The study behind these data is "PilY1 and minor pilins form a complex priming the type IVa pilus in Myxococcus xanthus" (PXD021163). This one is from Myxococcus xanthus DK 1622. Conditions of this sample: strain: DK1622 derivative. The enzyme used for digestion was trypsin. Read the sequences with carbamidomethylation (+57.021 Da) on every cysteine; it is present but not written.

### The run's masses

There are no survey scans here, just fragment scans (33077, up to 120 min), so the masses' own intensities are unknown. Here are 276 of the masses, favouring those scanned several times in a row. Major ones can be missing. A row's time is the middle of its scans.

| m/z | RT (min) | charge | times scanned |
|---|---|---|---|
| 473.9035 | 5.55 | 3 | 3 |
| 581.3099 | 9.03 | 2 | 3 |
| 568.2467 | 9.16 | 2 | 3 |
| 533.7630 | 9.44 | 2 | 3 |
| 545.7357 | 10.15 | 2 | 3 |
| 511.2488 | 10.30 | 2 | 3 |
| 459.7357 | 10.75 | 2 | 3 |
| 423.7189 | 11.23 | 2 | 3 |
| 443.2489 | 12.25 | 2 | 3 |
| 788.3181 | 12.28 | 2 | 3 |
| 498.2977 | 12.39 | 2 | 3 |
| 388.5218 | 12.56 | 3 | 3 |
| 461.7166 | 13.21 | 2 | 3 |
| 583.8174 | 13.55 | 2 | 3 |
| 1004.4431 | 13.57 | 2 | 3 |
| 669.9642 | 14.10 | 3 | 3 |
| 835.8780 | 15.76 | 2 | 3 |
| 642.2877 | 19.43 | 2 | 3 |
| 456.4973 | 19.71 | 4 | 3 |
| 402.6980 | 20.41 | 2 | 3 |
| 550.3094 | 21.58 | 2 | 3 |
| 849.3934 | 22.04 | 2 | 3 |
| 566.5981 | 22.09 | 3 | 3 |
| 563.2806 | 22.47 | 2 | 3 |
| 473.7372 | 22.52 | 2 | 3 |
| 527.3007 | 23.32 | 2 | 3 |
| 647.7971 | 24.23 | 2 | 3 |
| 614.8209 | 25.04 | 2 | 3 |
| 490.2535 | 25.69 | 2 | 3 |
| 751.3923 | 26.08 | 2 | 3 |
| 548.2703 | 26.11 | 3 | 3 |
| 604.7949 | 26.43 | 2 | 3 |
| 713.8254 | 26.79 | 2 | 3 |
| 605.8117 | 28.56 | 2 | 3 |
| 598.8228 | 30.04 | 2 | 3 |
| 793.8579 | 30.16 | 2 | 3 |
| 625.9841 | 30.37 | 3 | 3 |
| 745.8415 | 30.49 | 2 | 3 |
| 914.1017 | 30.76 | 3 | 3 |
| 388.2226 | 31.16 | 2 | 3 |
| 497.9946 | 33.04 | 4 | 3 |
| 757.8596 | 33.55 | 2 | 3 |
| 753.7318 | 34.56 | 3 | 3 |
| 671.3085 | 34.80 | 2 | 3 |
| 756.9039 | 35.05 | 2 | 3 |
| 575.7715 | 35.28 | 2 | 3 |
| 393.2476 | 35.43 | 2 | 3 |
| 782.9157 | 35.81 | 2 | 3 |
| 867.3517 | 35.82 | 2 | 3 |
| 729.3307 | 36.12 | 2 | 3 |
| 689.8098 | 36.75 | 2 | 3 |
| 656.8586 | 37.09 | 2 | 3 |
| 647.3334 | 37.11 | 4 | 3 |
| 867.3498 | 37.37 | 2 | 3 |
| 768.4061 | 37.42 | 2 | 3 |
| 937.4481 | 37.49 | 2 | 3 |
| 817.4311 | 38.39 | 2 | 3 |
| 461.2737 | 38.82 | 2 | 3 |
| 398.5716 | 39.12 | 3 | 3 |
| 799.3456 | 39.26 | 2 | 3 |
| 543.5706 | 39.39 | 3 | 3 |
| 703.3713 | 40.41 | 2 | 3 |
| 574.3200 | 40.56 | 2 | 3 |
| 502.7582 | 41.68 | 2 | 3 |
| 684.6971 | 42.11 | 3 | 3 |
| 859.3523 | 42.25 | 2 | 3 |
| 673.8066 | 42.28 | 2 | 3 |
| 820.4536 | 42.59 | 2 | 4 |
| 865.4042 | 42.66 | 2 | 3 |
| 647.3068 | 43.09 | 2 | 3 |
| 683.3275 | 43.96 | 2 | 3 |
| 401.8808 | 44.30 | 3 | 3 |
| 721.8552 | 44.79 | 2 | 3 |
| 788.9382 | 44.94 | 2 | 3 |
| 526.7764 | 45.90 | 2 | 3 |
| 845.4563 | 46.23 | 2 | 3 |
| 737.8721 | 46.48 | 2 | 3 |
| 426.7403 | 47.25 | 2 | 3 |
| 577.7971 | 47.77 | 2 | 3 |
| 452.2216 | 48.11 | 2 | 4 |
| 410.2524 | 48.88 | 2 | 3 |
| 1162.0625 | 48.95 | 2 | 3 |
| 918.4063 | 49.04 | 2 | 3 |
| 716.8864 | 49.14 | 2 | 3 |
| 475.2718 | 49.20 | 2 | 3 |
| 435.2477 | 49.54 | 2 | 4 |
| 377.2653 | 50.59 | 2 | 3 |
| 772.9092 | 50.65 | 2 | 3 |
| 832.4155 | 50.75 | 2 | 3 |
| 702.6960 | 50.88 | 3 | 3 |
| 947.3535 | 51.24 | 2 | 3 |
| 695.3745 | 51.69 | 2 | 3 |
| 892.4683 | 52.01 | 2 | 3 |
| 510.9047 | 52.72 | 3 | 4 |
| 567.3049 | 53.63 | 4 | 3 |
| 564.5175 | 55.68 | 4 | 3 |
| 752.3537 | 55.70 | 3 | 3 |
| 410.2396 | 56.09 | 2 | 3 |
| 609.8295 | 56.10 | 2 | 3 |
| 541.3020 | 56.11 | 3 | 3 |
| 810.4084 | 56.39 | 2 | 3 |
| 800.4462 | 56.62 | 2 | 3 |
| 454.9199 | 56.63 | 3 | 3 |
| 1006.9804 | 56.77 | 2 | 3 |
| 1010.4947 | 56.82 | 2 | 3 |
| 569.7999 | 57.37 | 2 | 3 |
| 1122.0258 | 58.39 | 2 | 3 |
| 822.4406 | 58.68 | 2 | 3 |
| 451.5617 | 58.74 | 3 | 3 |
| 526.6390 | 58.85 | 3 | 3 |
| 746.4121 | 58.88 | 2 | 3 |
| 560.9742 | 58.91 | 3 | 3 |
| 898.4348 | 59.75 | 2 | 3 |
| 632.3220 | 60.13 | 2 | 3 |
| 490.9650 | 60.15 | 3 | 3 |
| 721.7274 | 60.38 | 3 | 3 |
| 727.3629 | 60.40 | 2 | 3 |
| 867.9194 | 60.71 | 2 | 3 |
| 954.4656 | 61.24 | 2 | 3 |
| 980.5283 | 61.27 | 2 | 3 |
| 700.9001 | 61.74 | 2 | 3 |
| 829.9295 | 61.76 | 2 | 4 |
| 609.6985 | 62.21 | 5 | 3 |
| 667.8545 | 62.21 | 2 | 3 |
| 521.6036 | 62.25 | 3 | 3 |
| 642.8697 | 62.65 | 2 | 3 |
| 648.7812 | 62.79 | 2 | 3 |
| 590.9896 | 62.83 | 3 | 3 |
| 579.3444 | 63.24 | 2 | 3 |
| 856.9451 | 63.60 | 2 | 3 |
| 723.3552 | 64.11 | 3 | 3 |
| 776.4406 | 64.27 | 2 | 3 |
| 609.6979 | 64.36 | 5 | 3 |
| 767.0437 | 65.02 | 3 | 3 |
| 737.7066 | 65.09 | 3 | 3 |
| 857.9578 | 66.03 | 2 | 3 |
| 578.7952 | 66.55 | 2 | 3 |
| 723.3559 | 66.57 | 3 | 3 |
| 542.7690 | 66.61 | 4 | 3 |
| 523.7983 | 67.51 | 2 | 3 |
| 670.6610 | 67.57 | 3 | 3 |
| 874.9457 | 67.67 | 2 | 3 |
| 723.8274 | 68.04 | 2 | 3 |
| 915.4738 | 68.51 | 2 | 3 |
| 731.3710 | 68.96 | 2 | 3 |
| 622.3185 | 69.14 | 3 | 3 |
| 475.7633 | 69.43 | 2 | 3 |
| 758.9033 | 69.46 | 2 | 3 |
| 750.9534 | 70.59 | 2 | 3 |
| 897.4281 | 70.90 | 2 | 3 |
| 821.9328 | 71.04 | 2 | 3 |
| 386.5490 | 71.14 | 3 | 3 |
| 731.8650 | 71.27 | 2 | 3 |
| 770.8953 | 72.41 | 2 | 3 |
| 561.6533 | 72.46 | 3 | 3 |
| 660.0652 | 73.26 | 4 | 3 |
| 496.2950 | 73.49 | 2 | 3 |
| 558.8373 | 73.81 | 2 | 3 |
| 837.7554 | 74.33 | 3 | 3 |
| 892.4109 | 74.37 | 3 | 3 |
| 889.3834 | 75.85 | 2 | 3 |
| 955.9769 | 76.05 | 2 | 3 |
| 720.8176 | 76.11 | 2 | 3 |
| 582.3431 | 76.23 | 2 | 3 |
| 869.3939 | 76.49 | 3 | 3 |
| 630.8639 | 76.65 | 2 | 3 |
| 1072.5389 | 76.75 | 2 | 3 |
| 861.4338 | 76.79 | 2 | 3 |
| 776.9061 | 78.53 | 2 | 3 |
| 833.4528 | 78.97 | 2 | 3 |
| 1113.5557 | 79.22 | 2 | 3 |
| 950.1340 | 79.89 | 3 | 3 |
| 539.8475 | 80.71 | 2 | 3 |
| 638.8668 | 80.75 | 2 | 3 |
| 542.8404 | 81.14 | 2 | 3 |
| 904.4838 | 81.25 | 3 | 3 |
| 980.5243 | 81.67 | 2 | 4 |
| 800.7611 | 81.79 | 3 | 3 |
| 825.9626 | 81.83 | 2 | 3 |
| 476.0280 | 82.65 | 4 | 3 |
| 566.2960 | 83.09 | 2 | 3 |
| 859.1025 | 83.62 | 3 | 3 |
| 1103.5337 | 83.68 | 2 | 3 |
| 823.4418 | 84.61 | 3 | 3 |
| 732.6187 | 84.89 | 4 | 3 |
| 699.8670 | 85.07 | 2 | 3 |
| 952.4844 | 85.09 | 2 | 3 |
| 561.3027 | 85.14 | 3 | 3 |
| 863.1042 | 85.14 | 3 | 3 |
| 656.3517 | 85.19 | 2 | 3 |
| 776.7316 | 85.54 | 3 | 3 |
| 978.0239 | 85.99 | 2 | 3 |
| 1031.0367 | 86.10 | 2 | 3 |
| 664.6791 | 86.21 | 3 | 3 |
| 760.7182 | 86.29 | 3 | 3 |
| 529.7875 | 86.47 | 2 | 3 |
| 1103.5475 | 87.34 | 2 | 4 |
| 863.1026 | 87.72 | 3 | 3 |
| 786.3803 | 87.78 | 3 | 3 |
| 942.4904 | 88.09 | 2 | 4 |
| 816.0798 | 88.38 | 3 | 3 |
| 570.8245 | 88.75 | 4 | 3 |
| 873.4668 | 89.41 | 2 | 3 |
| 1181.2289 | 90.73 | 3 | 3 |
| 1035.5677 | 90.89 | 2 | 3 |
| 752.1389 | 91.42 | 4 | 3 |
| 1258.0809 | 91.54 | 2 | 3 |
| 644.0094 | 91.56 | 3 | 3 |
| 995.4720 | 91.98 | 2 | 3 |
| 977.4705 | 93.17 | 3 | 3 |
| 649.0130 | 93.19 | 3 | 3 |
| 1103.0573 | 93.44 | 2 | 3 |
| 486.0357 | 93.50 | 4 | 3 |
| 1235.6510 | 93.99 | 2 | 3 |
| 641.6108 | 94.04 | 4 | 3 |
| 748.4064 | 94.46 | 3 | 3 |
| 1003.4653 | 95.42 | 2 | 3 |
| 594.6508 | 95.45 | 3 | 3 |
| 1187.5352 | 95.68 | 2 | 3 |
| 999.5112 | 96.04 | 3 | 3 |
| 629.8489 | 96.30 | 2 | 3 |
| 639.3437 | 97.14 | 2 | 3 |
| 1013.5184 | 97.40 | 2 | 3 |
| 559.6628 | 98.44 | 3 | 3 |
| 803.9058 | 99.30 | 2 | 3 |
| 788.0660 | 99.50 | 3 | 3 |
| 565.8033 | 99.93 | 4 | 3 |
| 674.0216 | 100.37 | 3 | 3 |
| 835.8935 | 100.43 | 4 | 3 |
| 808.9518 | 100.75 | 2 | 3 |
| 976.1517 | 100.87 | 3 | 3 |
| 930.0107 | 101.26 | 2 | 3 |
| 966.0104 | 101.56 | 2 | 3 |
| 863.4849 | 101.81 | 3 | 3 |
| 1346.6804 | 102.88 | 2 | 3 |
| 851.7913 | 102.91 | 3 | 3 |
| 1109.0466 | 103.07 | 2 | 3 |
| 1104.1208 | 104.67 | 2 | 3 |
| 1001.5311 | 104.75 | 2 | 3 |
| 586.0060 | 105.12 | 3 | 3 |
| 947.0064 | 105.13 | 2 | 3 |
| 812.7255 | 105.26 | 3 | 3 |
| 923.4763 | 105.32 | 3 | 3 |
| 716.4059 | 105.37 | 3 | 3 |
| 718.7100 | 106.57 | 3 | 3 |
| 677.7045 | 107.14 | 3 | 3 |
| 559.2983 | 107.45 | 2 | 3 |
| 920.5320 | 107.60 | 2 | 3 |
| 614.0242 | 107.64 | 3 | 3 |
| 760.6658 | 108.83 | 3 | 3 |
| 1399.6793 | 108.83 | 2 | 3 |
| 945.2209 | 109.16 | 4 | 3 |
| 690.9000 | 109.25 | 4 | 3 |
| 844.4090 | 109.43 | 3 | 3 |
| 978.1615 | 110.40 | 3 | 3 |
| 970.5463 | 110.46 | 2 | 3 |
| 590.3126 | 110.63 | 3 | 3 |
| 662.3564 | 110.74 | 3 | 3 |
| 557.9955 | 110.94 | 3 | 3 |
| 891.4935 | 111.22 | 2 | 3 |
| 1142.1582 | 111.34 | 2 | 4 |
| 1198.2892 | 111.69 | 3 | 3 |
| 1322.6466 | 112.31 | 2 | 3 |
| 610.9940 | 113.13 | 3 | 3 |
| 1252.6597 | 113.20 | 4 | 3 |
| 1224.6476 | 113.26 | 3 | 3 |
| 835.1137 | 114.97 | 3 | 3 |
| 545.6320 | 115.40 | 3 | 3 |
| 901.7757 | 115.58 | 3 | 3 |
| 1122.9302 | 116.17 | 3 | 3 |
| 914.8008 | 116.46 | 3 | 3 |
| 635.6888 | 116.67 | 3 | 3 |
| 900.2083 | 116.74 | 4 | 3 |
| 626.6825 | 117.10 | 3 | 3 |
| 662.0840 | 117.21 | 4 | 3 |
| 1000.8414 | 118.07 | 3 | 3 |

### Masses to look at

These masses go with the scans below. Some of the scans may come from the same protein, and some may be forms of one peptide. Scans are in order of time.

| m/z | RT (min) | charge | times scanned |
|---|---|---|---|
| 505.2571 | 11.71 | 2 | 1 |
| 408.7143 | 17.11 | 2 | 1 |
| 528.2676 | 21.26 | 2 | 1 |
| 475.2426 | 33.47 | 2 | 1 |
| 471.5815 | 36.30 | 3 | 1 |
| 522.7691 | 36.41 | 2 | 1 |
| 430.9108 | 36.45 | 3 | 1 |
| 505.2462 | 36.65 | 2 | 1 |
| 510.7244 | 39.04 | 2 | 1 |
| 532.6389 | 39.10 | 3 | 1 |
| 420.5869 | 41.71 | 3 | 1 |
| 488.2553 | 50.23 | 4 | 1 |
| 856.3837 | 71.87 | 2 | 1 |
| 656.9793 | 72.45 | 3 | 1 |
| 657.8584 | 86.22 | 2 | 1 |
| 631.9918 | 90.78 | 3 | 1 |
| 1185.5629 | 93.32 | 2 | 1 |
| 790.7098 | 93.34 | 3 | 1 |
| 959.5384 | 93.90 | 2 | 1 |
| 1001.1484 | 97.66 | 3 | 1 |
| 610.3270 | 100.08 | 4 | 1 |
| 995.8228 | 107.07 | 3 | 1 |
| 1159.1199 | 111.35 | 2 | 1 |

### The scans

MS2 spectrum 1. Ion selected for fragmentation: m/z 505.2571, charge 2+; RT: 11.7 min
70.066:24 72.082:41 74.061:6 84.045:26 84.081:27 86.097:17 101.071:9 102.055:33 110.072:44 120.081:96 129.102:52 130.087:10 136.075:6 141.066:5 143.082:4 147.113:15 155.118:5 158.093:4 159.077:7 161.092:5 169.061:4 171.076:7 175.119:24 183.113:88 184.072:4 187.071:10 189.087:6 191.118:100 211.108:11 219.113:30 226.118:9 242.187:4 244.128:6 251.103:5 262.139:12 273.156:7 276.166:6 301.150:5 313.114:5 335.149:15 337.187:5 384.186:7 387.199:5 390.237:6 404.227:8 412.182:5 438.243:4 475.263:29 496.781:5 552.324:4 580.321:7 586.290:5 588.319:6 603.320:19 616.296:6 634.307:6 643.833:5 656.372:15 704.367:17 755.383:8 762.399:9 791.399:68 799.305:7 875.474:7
Annotated peaks: y1 +R (175.12); y2 +T (276.17); y3 +Q (404.23); y4 +A (475.26); y5 +Q (603.32); y6 +T (704.37); y7 +S (791.40); b2 +AF (219.11); y1-NH3 (158.09); y3-NH3 (387.20); y5-NH3 (586.29); a2 (191.12); internal-TQA (301.15); immonium T (74.06); immonium Q-NH3 (84.05); immonium Q (101.07); immonium F (120.08)
What it could be:
1) AFSTQAQTR [confident]

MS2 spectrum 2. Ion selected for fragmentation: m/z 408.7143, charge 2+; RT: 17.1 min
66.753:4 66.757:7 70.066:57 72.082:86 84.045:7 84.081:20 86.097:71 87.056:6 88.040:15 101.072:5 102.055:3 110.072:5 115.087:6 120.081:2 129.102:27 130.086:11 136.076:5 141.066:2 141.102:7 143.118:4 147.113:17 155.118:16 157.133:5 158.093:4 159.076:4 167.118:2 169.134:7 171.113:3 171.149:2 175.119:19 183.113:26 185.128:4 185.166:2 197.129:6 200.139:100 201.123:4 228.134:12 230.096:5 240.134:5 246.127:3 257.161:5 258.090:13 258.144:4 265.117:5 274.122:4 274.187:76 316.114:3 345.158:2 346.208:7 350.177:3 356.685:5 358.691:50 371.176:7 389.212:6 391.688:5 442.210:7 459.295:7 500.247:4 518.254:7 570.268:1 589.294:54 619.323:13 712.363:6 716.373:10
Annotated peaks: y1 +R (175.12); y2 +V (274.19); y3 +D (389.21); y4 +E (518.25); y5 +A (589.29); b2 +NI (228.13); y1-NH3 (158.09); y2-NH3 (257.16); y4-H2O (500.25); a1 (87.06); a2 (200.14); internal-IA-CO (157.13); internal-IA (185.13); internal-AED (316.11); immonium V (72.08); immonium E-H2O (84.05); immonium L/I (86.10); immonium D (88.04); immonium E (102.06)
What it could be:
1) NIAEDVR [confident]
Likely co-fragmented peptide: VPCIAQK, charge 2, m/z 408.23; its peaks: y1 (147.11); b2 (197.13); y3 (346.21); y4 (459.30); y5 (619.32); y6 (716.37)

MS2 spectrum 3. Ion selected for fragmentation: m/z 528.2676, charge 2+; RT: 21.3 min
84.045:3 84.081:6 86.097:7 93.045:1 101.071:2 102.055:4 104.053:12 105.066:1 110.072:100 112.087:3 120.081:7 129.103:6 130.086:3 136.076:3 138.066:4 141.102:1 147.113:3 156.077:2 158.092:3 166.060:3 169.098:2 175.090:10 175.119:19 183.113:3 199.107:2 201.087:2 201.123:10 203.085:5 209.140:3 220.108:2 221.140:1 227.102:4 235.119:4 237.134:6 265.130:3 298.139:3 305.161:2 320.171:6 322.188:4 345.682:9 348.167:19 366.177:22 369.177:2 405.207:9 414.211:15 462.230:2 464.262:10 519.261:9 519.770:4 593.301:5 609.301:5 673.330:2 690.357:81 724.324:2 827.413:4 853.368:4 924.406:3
Annotated peaks: y1 +R (175.12); y2 +F (322.19); y4 +AA (464.26); y5 +E (593.30); y6 +P (690.36); y6++ (345.68); y7 +H (827.41); y7++ (414.21); b3 +EVH (366.18); y1-NH3 (158.09); y2-NH3 (305.16); y6-NH3 (673.33); y7-H2O++ (405.21); b3-H2O (348.17); a1 (102.06); a2 (201.12); precursor-H2O++ (519.26); internal-PE-CO (199.11); internal-EA (201.09); internal-VH-CO (209.14); internal-PE (227.10); internal-HP (235.12); internal-VH (237.13); internal-PEA (298.14); internal-PEAA (369.18); immonium E-H2O (84.05); immonium H (110.07); immonium R-NH3 (112.09); immonium F (120.08)
What it could be:
1) EVHPEAAFR [confident]

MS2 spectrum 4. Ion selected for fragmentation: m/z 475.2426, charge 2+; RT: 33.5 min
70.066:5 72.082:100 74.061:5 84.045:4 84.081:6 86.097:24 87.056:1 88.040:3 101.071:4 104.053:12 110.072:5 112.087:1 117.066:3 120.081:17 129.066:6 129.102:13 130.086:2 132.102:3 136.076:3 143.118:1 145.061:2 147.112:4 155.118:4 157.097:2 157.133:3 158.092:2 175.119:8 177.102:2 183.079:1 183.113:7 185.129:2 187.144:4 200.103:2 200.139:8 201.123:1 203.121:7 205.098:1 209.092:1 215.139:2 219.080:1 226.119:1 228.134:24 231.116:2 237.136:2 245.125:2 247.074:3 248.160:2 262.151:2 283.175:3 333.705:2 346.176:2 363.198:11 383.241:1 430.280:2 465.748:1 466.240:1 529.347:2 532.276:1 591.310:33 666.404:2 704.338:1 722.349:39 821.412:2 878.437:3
Annotated peaks: y1 +R (175.12); y2 +S (262.15); y3 +T (363.20); y5 +DI (591.31); y6 +M (722.35); y7 +V (821.41); y8 +G (878.44); b2 +AG (129.07); b3 +V (228.13); y1-NH3 (158.09); y2-NH3 (245.13); y3-NH3 (346.18); y6-H2O (704.34); a2 (101.07); a3 (200.14); precursor-H2O++ (466.24); internal-GV-CO (129.10); internal-GV (157.10); internal-IT-CO (187.14); internal-VM-CO (203.12); internal-IT (215.14); internal-MD-CO (219.08); internal-VM (231.12); internal-MD (247.07); immonium V (72.08); immonium T (74.06); immonium L/I (86.10); immonium D (88.04); immonium M (104.05); immonium R-NH3 (112.09)
What it could be:
1) AGVMDITSR [confident]

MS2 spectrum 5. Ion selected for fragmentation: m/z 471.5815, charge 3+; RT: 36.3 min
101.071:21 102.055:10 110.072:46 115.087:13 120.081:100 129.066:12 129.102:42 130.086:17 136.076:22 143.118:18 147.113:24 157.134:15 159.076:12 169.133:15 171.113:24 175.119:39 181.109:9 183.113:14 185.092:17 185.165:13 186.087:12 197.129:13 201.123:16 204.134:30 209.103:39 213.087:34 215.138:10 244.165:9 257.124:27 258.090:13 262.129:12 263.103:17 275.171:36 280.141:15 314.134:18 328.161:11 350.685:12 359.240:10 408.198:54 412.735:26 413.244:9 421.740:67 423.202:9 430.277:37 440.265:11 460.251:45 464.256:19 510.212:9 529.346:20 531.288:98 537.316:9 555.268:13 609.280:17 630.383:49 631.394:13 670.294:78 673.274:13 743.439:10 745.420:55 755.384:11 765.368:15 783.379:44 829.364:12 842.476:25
Annotated peaks: y1 +K (147.11); y2 +G (204.13); y3 +A (275.17); y5 +GQ (460.25); y6 +A (531.29); y8 +LV (743.44); b2 +HA (209.10); b3 +A (280.14); b4 +Q (408.20); b5 +F (555.27); b6 +D (670.29); b7 +L (783.38); y1-H2O (129.10); y1-NH3 (130.09); b3-H2O (262.13); b7-H2O (765.37); a2 (181.11); a7 (755.38); internal-AG (129.07); internal-VA-CO (143.12); internal-VA (171.11); internal-GQ (186.09); internal-AGQ (257.12); internal-FD (263.10); internal-AGQA (328.16); immonium Q (101.07); immonium H (110.07); immonium F (120.08)
What it could be:
1) HAAQFDLVAGQAGK [confident]

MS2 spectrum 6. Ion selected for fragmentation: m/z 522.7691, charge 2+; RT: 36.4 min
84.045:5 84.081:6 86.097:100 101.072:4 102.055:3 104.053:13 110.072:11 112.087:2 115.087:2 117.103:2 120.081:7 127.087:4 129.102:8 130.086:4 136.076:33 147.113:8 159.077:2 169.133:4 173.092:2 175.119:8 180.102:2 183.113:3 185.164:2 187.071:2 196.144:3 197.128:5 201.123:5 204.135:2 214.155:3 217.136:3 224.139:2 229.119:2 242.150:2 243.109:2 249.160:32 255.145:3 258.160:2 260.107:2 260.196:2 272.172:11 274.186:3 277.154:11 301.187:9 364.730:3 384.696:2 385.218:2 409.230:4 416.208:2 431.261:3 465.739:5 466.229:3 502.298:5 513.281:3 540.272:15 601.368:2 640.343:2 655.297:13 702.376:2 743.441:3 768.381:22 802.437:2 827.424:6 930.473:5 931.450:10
Annotated peaks: y1 +R (175.12); y2 +P (272.17); y3 +H (409.23); y4 +M (540.27); y5 +D (655.30); y6 +L (768.38); y6++ (384.70); y7 +Y (931.45); y7++ (466.23); b2 +IY (277.15); y2-NH3 (255.15); a2 (249.16); internal-LD-CO (201.12); internal-LD (229.12); immonium L/I (86.10); immonium M (104.05); immonium H (110.07); immonium R-NH3 (112.09); immonium Y (136.08)
What it could be:
1) IYLDMHPR [confident]

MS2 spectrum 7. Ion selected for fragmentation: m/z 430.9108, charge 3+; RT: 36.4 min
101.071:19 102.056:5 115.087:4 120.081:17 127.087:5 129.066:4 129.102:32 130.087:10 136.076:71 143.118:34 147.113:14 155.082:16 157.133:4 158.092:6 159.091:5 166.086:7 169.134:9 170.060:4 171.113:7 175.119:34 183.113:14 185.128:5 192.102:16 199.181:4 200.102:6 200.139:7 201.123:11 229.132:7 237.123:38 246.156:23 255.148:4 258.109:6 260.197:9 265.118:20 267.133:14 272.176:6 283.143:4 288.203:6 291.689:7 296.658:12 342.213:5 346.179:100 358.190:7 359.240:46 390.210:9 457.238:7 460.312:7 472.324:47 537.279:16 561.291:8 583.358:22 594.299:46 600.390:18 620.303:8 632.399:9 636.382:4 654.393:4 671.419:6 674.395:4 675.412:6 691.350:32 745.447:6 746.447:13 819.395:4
Annotated peaks: y1 +R (175.12); y2 +A (246.16); y3 +L (359.24); y4 +L (472.32); y6 +AQ (671.42); b2 +AK (200.14); b4 +QE (457.24); b5 +Y (620.30); b7 +AQ (819.40); y1-NH3 (158.09); y2-NH3 (229.13); y3-NH3 (342.21); y5-NH3 (583.36); y6-NH3 (654.39); b2-NH3 (183.11); internal-LA-CO (157.13); internal-LA (185.13); internal-AQ (200.10); internal-QE (258.11); immonium Q (101.07); immonium E (102.06); immonium Y (136.08)
What it could be:
1) AKQEYAQLLAR [confident]

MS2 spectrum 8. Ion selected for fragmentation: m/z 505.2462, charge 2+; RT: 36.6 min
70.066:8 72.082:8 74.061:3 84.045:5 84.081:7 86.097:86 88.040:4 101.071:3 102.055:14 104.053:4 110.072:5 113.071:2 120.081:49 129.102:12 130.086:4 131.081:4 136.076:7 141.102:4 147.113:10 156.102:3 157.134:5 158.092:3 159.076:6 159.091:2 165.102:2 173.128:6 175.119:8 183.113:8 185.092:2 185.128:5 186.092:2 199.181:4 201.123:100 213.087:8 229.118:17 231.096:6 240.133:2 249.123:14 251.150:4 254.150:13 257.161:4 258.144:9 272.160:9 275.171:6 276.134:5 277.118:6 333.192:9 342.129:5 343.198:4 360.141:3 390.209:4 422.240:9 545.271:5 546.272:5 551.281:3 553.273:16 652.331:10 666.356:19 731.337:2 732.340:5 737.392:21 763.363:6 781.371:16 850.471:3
Annotated peaks: y1 +K (147.11); y2 +Q (275.17); y3 +F (422.24); y4 +E (551.28); y5 +T (652.33); y6 +E (781.37); b2 +DL (229.12); y1-H2O (129.10); y1-NH3 (130.09); y2-H2O (257.16); y2-NH3 (258.14); y6-H2O (763.36); a1 (88.04); a2 (201.12); internal-ET-H2O (213.09); internal-ET (231.10); internal-EF-CO (249.12); internal-FQ (276.13); internal-EF (277.12); internal-ETE-H2O (342.13); internal-ETE (360.14); immonium T (74.06); immonium E-H2O (84.05); immonium K-NH3 (84.08); immonium L/I (86.10); immonium Q (101.07); immonium E (102.06); immonium F (120.08)
What it could be:
1) DLETEFQK [confident]

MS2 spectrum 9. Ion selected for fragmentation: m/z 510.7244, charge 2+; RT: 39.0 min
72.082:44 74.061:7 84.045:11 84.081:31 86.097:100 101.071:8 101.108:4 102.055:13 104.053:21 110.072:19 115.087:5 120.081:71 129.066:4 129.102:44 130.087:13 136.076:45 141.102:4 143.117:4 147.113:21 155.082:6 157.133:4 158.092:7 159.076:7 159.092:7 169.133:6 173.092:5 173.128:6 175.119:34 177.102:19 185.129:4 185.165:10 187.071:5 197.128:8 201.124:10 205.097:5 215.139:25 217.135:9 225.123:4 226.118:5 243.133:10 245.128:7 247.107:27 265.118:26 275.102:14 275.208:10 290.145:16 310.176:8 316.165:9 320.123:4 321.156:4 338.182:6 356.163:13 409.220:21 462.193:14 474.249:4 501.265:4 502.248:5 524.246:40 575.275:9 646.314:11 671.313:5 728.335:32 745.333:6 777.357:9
Annotated peaks: y1 +R (175.12); y2 +Y (338.18); y3 +A (409.22); y4 +D (524.25); y5 +F (671.31); y6 +G (728.34); y1-NH3 (158.09); y2-NH3 (321.16); b2-H2O (275.10); a1 (102.06); a2 (265.12); internal-GFD (320.12); immonium E-H2O (84.05); immonium F (120.08); immonium Y (136.08)
What it could be:
1) EYGFDAYR [confident]

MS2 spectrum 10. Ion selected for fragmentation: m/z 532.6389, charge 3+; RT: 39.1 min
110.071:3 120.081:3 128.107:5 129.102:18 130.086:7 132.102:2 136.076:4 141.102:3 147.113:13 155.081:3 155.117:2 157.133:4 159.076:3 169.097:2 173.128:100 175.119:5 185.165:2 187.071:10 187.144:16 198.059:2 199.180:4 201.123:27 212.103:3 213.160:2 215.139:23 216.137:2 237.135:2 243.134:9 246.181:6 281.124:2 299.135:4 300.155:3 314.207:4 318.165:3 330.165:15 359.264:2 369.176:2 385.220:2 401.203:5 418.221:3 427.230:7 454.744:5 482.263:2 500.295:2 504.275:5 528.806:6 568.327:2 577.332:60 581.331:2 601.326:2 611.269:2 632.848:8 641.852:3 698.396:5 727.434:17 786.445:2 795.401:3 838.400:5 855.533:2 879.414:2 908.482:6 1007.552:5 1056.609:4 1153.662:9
Annotated peaks: y1 +K (147.11); y2 +V (246.18); y3 +L (359.26); y7 (727.43); y8 +K (855.53); y10++ +GS (500.30); y11 +G (1056.61); y11++ (528.81); y12 +P (1153.66); y12++ (577.33); y13++ +E (641.85); y14++ +L (698.40); b2 +TV (201.12); b3 +L (314.21); y1-H2O (129.10); y1-NH3 (130.09); y12-H2O++ (568.33); y13-H2O++ (632.85); a2 (173.13); internal-PA-CO (141.10); internal-PG (155.08); internal-PA (169.10); internal-VL-CO (185.17); internal-PGG (212.10); internal-VL (213.16); internal-LE-CO (215.14); internal-LE (243.13); internal-PGGS (299.14); internal-PAAE (369.18); internal-PGGSK (427.23); internal-PAAEL (482.26); internal-PAAELV (581.33)
What it could be:
1) TVLEPGGSKPAAELVK [confident]

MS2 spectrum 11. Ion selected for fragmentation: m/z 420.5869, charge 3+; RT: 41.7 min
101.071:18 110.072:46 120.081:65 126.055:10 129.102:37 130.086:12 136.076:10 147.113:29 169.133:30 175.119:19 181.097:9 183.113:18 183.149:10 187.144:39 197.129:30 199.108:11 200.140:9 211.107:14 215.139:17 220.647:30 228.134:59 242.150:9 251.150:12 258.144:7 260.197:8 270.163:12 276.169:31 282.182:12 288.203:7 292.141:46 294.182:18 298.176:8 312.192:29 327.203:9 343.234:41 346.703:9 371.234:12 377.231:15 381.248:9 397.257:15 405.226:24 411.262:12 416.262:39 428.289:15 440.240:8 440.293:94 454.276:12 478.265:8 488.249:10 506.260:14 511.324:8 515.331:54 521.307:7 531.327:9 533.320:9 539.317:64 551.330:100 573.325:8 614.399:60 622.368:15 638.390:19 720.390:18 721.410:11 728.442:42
Annotated peaks: y1 +K (147.11); y2 +L (260.20); y3 +H (397.26); y4 +G (454.28); y5 +P (551.33); y5++ (276.17); y6 +A (622.37); b2 +VP (197.13); b3 +T (298.18); b4 +L (411.26); b5 +Q (539.32); b6 +V (638.39); y1-H2O (129.10); y1-NH3 (130.09); b5-H2O (521.31); a2 (169.13); a5 (511.32); internal-PGH (292.14); internal-PTL-H2O (294.18); internal-PTL (312.19); internal-PGHL (405.23); immonium Q (101.07); immonium H (110.07)
What it could be:
1) VPTLQVAPGHLK [confident]

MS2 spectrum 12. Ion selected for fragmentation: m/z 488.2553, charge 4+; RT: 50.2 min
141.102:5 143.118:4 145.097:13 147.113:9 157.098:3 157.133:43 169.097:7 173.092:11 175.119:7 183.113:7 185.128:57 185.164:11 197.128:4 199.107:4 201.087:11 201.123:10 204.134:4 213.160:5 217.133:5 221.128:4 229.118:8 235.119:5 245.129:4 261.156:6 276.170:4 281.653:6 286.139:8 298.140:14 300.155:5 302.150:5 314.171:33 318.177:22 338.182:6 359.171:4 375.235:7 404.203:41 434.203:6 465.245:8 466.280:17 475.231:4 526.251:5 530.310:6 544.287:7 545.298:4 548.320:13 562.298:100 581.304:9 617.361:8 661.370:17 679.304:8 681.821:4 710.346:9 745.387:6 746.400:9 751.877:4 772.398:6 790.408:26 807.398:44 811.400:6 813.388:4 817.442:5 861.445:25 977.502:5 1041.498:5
Annotated peaks: y1 +K (147.11); y3 +YR (466.28); y4 +D (581.30); y5 +E (710.35); y6 +P (807.40); y6++ (404.20); y8 +GL (977.50); y13++ (751.88); y14+++ +K (544.29); b2 +AT (173.09); b7 (745.39); b3-H2O (302.15); a2 (145.10); internal-LDG (286.14); internal-PAE (298.14); internal-AEL (314.17); internal-PAELD (526.25)
What it could be:
1) ATFKPAELDGLPEDYRK [confident]

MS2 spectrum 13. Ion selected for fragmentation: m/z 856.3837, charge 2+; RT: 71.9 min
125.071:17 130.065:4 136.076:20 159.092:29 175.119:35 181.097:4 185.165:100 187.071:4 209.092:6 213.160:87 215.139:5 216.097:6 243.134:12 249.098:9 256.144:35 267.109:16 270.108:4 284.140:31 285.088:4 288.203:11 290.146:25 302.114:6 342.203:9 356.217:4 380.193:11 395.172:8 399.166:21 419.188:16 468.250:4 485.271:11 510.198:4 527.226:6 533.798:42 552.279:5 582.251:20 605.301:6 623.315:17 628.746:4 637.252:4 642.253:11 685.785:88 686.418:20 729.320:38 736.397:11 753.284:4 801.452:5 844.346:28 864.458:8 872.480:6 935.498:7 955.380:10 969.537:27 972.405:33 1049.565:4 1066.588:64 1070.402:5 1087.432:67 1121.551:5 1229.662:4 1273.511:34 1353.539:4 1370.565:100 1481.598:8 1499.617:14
Annotated peaks: y1 +R (175.12); y2 +D (290.15); y3 +E (419.19); y4 +Y (582.25); y5 +F (729.32); y6 +D (844.35); y7 +Q (972.41); y8 +D (1087.43); y9 +W (1273.51); y10 +P (1370.57); y10++ (685.79); y11 +E (1499.62); b2 +VL (213.16); b3 +E (342.20); y7-NH3 (955.38); y8-NH3 (1070.40); y9-NH3++ (628.75); y10-NH3 (1353.54); y11-H2O (1481.60); a2 (185.17); internal-LE-CO (215.14); internal-LE (243.13); internal-PW-CO (256.14); internal-PW (284.14); internal-WD (302.11); internal-PWD (399.17); internal-PWDQ (527.23); internal-PWDQD (642.25); immonium Y (136.08); immonium W (159.09)
What it could be:
1) VLEPWDQDFYEDR [confident]

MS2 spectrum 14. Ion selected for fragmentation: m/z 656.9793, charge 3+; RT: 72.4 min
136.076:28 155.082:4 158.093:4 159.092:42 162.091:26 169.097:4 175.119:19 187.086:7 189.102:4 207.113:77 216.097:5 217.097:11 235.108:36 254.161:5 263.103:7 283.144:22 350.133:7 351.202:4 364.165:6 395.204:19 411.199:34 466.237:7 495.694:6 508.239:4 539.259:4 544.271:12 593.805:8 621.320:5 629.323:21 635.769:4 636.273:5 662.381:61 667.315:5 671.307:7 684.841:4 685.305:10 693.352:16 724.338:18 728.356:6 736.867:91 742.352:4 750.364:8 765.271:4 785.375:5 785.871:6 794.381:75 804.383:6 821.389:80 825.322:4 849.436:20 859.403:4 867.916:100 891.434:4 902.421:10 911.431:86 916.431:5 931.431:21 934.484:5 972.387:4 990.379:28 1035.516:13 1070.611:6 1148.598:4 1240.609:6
Annotated peaks: y1 +R (175.12); y3 +YG (395.20); y7 (931.43); y8++ +R (544.27); y9++ +V (593.81); y10++ +A (629.32); y11++ +Q (693.35); y12++ +S (736.87); y13++ +D (794.38); y14++ +F (867.92); y15++ +S (911.43); b2 +FS (235.11); y1-NH3 (158.09); y10-NH3 (1240.61); y11-NH3++ (684.84); y12-NH3++ (728.36); y13-H2O++ (785.38); y13-NH3++ (785.87); y14-NH3++ (859.40); y15-H2O++ (902.42); b2-H2O (217.10); b3-H2O (364.17); a2 (207.11); internal-SQ (216.10); internal-RP (254.16); internal-FD (263.10); internal-SFD (350.13); immonium Y (136.08)
What it could be:
1) FSFDSQAVRPYFEYGR [confident]

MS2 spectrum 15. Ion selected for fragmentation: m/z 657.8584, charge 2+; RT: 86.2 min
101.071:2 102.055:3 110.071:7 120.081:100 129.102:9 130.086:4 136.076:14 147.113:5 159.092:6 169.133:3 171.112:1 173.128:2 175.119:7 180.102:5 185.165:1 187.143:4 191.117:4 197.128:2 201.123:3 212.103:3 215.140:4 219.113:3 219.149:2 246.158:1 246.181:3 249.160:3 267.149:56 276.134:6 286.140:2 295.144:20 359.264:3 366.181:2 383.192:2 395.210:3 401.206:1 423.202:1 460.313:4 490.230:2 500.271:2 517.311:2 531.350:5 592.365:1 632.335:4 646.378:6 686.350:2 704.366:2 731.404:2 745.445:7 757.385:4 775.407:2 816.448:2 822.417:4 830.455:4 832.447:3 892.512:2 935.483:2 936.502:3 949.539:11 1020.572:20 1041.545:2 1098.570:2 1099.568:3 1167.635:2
Annotated peaks: y1 +K (147.11); y2 +V (246.18); y3 +L (359.26); y4 +T (460.31); y5 +A (531.35); y6 +D (646.38); y7 +V (745.45); y8 +F (892.51); y9 +G (949.54); y10 +A (1020.57); y11 +F (1167.64); b2 +FF (295.14); b3 +A (366.18); b4 +G (423.20); y1-H2O (129.10); y1-NH3 (130.09); a2 (267.15); a4 (395.21); internal-TL-CO (187.14); internal-FA-CO (191.12); internal-TL-H2O (197.13); internal-TL (215.14); internal-FA (219.11); internal-FAG (276.13); internal-VDA (286.14); internal-DATL (401.21); immonium F (120.08)
What it could be:
1) FFAGFVDATLVK [confident]

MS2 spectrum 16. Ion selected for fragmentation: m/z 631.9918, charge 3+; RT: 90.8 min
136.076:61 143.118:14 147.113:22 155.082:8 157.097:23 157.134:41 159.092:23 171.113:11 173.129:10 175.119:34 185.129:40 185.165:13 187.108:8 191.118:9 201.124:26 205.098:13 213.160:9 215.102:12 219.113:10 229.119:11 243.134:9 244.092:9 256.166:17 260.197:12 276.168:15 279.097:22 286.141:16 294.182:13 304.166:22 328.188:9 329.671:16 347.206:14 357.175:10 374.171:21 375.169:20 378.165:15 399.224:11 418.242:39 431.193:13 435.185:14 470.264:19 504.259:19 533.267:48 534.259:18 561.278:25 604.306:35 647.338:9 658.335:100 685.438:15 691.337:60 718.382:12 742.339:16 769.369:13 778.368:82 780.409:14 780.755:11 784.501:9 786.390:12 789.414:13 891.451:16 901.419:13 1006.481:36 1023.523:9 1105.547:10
Annotated peaks: y1 +R (175.12); y2 +T (276.17); y3 +A (347.21); y4 +A (418.24); y5 +D (533.27); y6 +A (604.31); y7 +S (691.34); y8 +S (778.37); y9 +L (891.45); y10 +D (1006.48); y11 +V (1105.55); b2 +GV (157.10); b4 +YD (435.19); b5 +V (534.26); b6 +L (647.34); b7 +A (718.38); b8 +A (789.41); internal-AV-CO (143.12); internal-LA-CO (157.13); internal-AV (171.11); internal-LS-CO (173.13); internal-LA (185.13); internal-VL-CO (185.17); internal-DV-CO (187.11); internal-LS (201.12); internal-VL (213.16); internal-DV (215.10); internal-DL (229.12); internal-LAA (256.17); internal-YD (279.10); internal-AVD (286.14); internal-DVL (328.19); internal-AAVD (357.18); internal-VYD (378.17); internal-DVLA (399.22); immonium Y (136.08)
What it could be:
1) GVYDVLAAVDLSSADAATR [confident]

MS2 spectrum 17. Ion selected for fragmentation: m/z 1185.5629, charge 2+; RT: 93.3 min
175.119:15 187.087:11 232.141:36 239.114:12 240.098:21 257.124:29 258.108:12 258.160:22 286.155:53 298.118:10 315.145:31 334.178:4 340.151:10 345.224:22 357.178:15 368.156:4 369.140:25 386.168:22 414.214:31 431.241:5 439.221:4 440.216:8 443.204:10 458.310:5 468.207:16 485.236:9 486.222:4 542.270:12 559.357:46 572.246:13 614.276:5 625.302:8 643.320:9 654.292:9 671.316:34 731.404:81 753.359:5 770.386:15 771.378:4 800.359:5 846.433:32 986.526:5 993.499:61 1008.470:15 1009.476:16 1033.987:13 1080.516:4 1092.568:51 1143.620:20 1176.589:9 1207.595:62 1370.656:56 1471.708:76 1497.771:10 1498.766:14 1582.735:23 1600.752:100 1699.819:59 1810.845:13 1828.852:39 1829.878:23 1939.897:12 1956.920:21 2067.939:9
Annotated peaks: y1 +R (175.12); y2 +G (232.14); y3 +L (345.22); y4 +L (458.31); y5 +T (559.36); y7 +GD (731.40); y8 +D (846.43); y9 +F (993.50); y10 +V (1092.57); y11 +D (1207.60); y12 +Y (1370.66); y13 +T (1471.71); y14 +E (1600.75); y15 +V (1699.82); y16 +E (1828.85); y17 +Q (1956.92); b2 +VW (286.16); b3 +Q (414.21); b4 +Q (542.27); b5 +E (671.32); b6 +V (770.39); y14-H2O (1582.74); y16-H2O (1810.85); y17-NH3 (1939.90); y18-NH3 (2067.94); y18-H2O++ (1033.99); b5-NH3 (654.29); b6-NH3 (753.36); a2 (258.16); a5 (643.32); internal-QE-H2O (240.10); internal-QQ (257.12); internal-QE (258.11); internal-WQ (315.15); internal-QEV (357.18); internal-QQE-H2O (368.16); internal-QQE (386.17); internal-WQQ (443.20); internal-QQEV (485.24); internal-QEVE (486.22); internal-WQQE (572.25)
What it could be:
1) VWQQEVETYDVFDGDTLLGR [confident]

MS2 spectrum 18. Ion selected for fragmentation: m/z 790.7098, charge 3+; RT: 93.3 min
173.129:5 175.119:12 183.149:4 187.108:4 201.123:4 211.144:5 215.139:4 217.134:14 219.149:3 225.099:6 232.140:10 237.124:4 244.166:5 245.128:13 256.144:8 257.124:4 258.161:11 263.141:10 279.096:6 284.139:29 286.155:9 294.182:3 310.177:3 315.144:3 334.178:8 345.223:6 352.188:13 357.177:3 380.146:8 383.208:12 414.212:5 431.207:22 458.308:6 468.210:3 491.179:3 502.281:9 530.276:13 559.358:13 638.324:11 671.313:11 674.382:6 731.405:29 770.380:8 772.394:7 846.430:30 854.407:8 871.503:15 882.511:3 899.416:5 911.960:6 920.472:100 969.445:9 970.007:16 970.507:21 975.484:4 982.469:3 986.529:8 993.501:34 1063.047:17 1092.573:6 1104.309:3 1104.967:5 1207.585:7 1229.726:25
The same neutral mass as scan 17, at another charge and at about the same time. The peaks in common include that scan's y3, y4, y5, y7, y8, y9, y10 and y11.
Annotated peaks: y1 +R (175.12); y2 +G (232.14); y3 +L (345.22); y4 +L (458.31); y5 +T (559.36); y6 +D (674.38); y7 +G (731.41); y8 +D (846.43); y9 +F (993.50); y10 +V (1092.57); y11 +D (1207.59); b2 +VW (286.16); b3 +Q (414.21); b5 +QE (671.31); b6 +V (770.38); b7 +E (899.42); y9-H2O (975.48); b8-H2O (982.47); a2 (258.16); internal-QEV (357.18); internal-TYD (380.15)
What it could be:
1) VWQQEVETYDVFDGDTLLGR [confident]

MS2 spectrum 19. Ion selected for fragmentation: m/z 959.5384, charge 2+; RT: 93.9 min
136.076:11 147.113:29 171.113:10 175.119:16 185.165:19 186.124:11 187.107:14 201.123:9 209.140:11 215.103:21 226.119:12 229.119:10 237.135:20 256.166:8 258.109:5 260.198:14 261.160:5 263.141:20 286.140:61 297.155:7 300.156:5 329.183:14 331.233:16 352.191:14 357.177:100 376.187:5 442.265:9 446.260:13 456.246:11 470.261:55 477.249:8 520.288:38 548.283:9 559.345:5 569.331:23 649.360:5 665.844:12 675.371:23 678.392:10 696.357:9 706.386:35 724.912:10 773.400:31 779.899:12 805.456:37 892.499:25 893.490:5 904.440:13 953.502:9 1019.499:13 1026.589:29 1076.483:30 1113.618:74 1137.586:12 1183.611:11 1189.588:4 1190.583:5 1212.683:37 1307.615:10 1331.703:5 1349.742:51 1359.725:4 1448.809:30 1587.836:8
Annotated peaks: y1 +K (147.11); y2 +L (260.20); y3 +A (331.23); y4 +D (446.26); y5 +L (559.35); y9 (1026.59); y10 +S (1113.62); y11 +V (1212.68); y12 +H (1349.74); y12++ (675.37); y13 +V (1448.81); y13++ (724.91); b2 +DV (215.10); b3 +A (286.14); b4 +A (357.18); b5 +I (470.26); b6 +V (569.33); b7 +H (706.39); b8 +V (805.46); b13 (1359.73); b15 +LD (1587.84); a2 (187.11); a4 (329.18); a5 (442.27); a7 (678.39); internal-VA (171.11); internal-LD-CO (201.12); internal-VH-CO (209.14); internal-LD (229.12); internal-VH (237.14); internal-AAI (256.17); internal-QE (258.11); internal-LDA (300.16); internal-PLQELD (696.36)
What it could be:
1) DVAAIVHVSPLQELDALK [confident]

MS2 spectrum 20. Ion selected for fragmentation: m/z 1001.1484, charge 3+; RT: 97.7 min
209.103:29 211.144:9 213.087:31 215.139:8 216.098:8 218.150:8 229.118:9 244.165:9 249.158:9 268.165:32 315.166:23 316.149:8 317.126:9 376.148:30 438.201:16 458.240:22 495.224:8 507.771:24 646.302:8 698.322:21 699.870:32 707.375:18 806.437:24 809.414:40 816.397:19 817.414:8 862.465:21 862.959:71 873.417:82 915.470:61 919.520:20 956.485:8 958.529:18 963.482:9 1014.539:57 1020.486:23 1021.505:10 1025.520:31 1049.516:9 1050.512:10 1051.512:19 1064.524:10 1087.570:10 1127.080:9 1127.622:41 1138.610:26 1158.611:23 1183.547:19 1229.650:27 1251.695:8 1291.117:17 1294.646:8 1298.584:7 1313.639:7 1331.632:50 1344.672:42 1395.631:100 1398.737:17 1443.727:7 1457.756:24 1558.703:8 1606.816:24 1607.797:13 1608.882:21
Annotated peaks: y2 +AK (218.15); y7 (873.42); y8 +F (1020.49); y9 +Y (1183.55); y10 +D (1298.58); y11 +P (1395.63); y11++ (698.32); y12 +Y (1558.70); b2 +AH (209.10); b7 (646.30); b9 +GL (816.40); b10 +V (915.47); b10++ (458.24); b11 +V (1014.54); b11++ (507.77); b12 +I (1127.62); b16 (1606.82); y8-CH4SO (956.49); y11-CH4SO (1331.63); y23-H2O++ (1291.12); internal-YPD (376.15); internal-PPGAD (438.20); internal-PPGADG (495.22)
What it could be:
1) AHPPGADGLVVITTNYPDYFPFM[Oxidation]TYAK [confident]

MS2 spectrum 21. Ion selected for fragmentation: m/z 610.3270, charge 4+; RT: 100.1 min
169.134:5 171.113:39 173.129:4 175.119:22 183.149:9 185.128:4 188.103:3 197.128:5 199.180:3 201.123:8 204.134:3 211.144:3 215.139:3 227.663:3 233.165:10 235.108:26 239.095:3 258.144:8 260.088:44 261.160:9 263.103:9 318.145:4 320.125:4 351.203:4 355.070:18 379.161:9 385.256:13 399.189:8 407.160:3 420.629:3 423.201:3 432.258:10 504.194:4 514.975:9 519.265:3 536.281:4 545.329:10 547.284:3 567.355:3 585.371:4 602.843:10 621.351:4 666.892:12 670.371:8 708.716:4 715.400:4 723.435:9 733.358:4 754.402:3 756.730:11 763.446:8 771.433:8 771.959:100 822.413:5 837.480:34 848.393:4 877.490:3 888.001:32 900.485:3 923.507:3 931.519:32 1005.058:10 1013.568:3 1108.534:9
Annotated peaks: y1 +R (175.12); y9++ (545.33); y10++ +D (602.84); y11++ +K (666.89); y12++ +L (723.44); y13++ +P (771.96); y13+++ (514.98); y14++ +M (837.48); y15++ +T (888.00); y16++ +S (931.52); y16+++ (621.35); y17++ +F (1005.06); y17+++ (670.37); y18+++ +D (708.72); y20+++ +SG (756.73); b2 +GL (171.11); b3 +S (258.14); y13-NH3++ (763.45); b16-NH3++ (822.41); internal-LS-CO (173.13); internal-PL-CO (183.15); internal-LS (201.12); internal-PL (211.14); internal-FS (235.11); internal-SGD (260.09); internal-DF (263.10); internal-GDF (320.13)
What it could be:
1) GLSGDFSTMPLKDLVVYLGNRR [confident]

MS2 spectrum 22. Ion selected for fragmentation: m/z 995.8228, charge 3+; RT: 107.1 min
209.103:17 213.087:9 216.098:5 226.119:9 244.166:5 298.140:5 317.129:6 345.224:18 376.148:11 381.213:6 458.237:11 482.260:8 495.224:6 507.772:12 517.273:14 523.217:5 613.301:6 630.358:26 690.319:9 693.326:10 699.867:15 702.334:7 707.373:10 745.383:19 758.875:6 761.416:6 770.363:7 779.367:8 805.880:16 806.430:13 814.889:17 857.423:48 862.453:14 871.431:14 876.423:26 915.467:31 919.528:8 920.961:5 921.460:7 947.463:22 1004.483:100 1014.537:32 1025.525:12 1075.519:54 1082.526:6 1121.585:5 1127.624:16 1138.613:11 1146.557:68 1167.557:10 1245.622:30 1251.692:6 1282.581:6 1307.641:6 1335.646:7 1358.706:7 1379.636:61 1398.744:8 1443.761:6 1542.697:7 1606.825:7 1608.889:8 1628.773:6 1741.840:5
Compared with scan 20, the neutral mass is about 15.98 Da lighter. Shared peaks include scan 20's b2, b10, b10++, b11, b11++, b12 and b16. Shifted by that mass, divided by the ion's charge: scan 20's y7 to 857.42, y9 to 1167.56, y10 to 1282.58, y11 to 1379.64, y11++ to 690.32.
Annotated peaks: y3 +YAK (381.21); y4 +T (482.26); y5 +M (613.30); y7 +PF (857.42); y8 +F (1004.48); y9 +Y (1167.56); y10 +D (1282.58); y11 +P (1379.64); y11++ (690.32); y12 +Y (1542.70); b2 +AH (209.10); b10 (915.47); b10++ (458.24); b11 +V (1014.54); b11++ (507.77); b12 +I (1127.62); b15 +TTN (1443.76); b16 +Y (1606.83); internal-PD (213.09); internal-TN (216.10); internal-PGA (226.12); internal-YPD (376.15); internal-PPGADG (495.22); internal-PDYF (523.22)
What it could be:
1) AHPPGADGLVVITTNYPDYFPFMTYAK [confident]
Likely co-fragmented peptide: GVCPAEWMDSEDPLFILYTSGSTGKPK, charge 3, m/z 995.80; its peaks: y2 (244.17); b3 (317.13); y8 (761.42); y10 (1025.53); y11 (1138.61); y12 (1251.69)

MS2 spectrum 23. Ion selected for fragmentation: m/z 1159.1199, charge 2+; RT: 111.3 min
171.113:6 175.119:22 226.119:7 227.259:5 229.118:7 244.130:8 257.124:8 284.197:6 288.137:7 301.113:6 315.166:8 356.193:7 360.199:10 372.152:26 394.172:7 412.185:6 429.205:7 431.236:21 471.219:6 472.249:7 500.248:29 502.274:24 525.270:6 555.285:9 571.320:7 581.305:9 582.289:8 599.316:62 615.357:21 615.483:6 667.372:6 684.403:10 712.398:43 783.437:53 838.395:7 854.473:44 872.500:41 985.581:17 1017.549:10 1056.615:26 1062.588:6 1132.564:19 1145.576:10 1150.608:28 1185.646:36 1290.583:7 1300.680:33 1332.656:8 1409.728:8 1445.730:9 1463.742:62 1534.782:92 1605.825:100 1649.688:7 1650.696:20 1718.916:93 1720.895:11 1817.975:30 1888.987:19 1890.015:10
Annotated peaks: y1 +R (175.12); y3 +AN (360.20); y4 +A (431.24); y5 +A (502.27); y6 +L (615.36); y9 +GSL (872.50); y10 +L (985.58); y11 +A (1056.62); y12 +E (1185.65); y13 +D (1300.68); y14 +Y (1463.74); y15 +A (1534.78); y16 +A (1605.83); y17 +L (1718.92); y18 +V (1817.98); b2 +KD (244.13); b4 +GQ (429.21); b5 +A (500.25); b6 +V (599.32); b7 +L (712.40); b8 +A (783.44); b9 +A (854.47); b10 +Y (1017.55); b11 +D (1132.56); b13 +EA (1332.66); b14 +L (1445.73); b2-H2O (226.12); b4-NH3 (412.19); b6-H2O (581.31); b6-NH3 (582.29); a5 (472.25); a6 (571.32); a7 (684.40); precursor-NH3++ (1150.61); internal-AV (171.11); internal-GQA (257.12); internal-AVL (284.20); internal-DGQ (301.11); internal-GQAV (356.19); internal-DGQA (372.15)
What it could be:
1) KDGQAVLAAYDEALGSLLAAANR [probable]

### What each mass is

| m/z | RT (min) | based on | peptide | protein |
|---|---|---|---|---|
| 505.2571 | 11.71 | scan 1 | AFSTQAQTR | PatA-like N-terminal domain-containing protein (Q1D7G1) |
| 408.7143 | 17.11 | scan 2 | NIAEDVR | Peptidase, M3 (Thimet oligopeptidase) family (Q1CWK6) |
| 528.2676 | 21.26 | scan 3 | EVHPEAAFR | Peptidase, M3 (Thimet oligopeptidase) family (Q1CWK6) |
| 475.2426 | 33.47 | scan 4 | AGVMDITSR | Peptidase, M3 (Thimet oligopeptidase) family (Q1CWK6) |
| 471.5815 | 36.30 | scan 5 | HAAQFDLVAGQAGK | Peptidase, M3 (Thimet oligopeptidase) family (Q1CWK6) |
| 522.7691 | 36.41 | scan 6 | IYLDMHPR | Peptidase, M3 (Thimet oligopeptidase) family (Q1CWK6) |
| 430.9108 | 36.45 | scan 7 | AKQEYAQLLAR | Peptidase, M3 (Thimet oligopeptidase) family (Q1CWK6) |
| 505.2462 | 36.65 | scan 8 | DLETEFQK | Peptidase, M3 (Thimet oligopeptidase) family (Q1CWK6) |
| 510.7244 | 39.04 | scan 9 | EYGFDAYR | Peptidase, M3 (Thimet oligopeptidase) family (Q1CWK6) |
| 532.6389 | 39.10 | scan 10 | TVLEPGGSKPAAELVK | Peptidase, M3 (Thimet oligopeptidase) family (Q1CWK6) |
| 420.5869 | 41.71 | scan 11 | VPTLQVAPGHLK | PatA-like N-terminal domain-containing protein (Q1D7G1) |
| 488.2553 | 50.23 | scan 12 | ATFKPAELDGLPEDYRK | Peptidase, M3 (Thimet oligopeptidase) family (Q1CWK6) |
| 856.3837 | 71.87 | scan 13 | VLEPWDQDFYEDR | Peptidase, M3 (Thimet oligopeptidase) family (Q1CWK6) |
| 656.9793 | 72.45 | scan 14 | FSFDSQAVRPYFEYGR | Peptidase, M3 (Thimet oligopeptidase) family (Q1CWK6) |
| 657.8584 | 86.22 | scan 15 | FFAGFVDATLVK | PatA-like N-terminal domain-containing protein (Q1D7G1) |
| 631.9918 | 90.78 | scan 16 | GVYDVLAAVDLSSADAATR | Peptidase, M3 (Thimet oligopeptidase) family (Q1CWK6) |
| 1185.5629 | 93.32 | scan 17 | VWQQEVETYDVFDGDTLLGR | Peptidase, M3 (Thimet oligopeptidase) family (Q1CWK6) |
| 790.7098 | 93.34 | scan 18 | VWQQEVETYDVFDGDTLLGR | Peptidase, M3 (Thimet oligopeptidase) family (Q1CWK6) |
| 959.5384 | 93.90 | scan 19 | DVAAIVHVSPLQELDALK | PatA-like N-terminal domain-containing protein (Q1D7G1) |
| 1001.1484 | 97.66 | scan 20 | AHPPGADGLVVITTNYPDYFPFM[Oxidation]TYAK | Peptidase, M3 (Thimet oligopeptidase) family (Q1CWK6) |
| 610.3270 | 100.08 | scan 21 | GLSGDFSTMPLKDLVVYLGNRR | PatA-like N-terminal domain-containing protein (Q1D7G1) |
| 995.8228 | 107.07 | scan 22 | AHPPGADGLVVITTNYPDYFPFMTYAK | Peptidase, M3 (Thimet oligopeptidase) family (Q1CWK6) |
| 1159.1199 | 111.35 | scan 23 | KDGQAVLAAYDEALGSLLAAANR | Peptidase, M3 (Thimet oligopeptidase) family (Q1CWK6) |

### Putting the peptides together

- Scans 1, 11, 15, 19 and 21: 5 peptides of PatA-like N-terminal domain-containing protein (MXAN_3211, Q1D7G1). These scans cover residues 3-24, 77-85, 320-331 and 351-380 of its 384 residues.
- Scans 2, 3, 4, 5, 6, 7, 8, 9, 10, 12, 13, 14, 16, 17, 18, 20, 22 and 23: 16 peptides of Peptidase, M3 (Thimet oligopeptidase) family (MXAN_7104, Q1CWK6). These scans cover residues 42-64, 70-78, 100-118, 160-166, 168-211, 285-295, 305-317, 323-338, 341-349, 363-390, 396-409, 588-595, 610-625 and 631-638 of its 644 residues.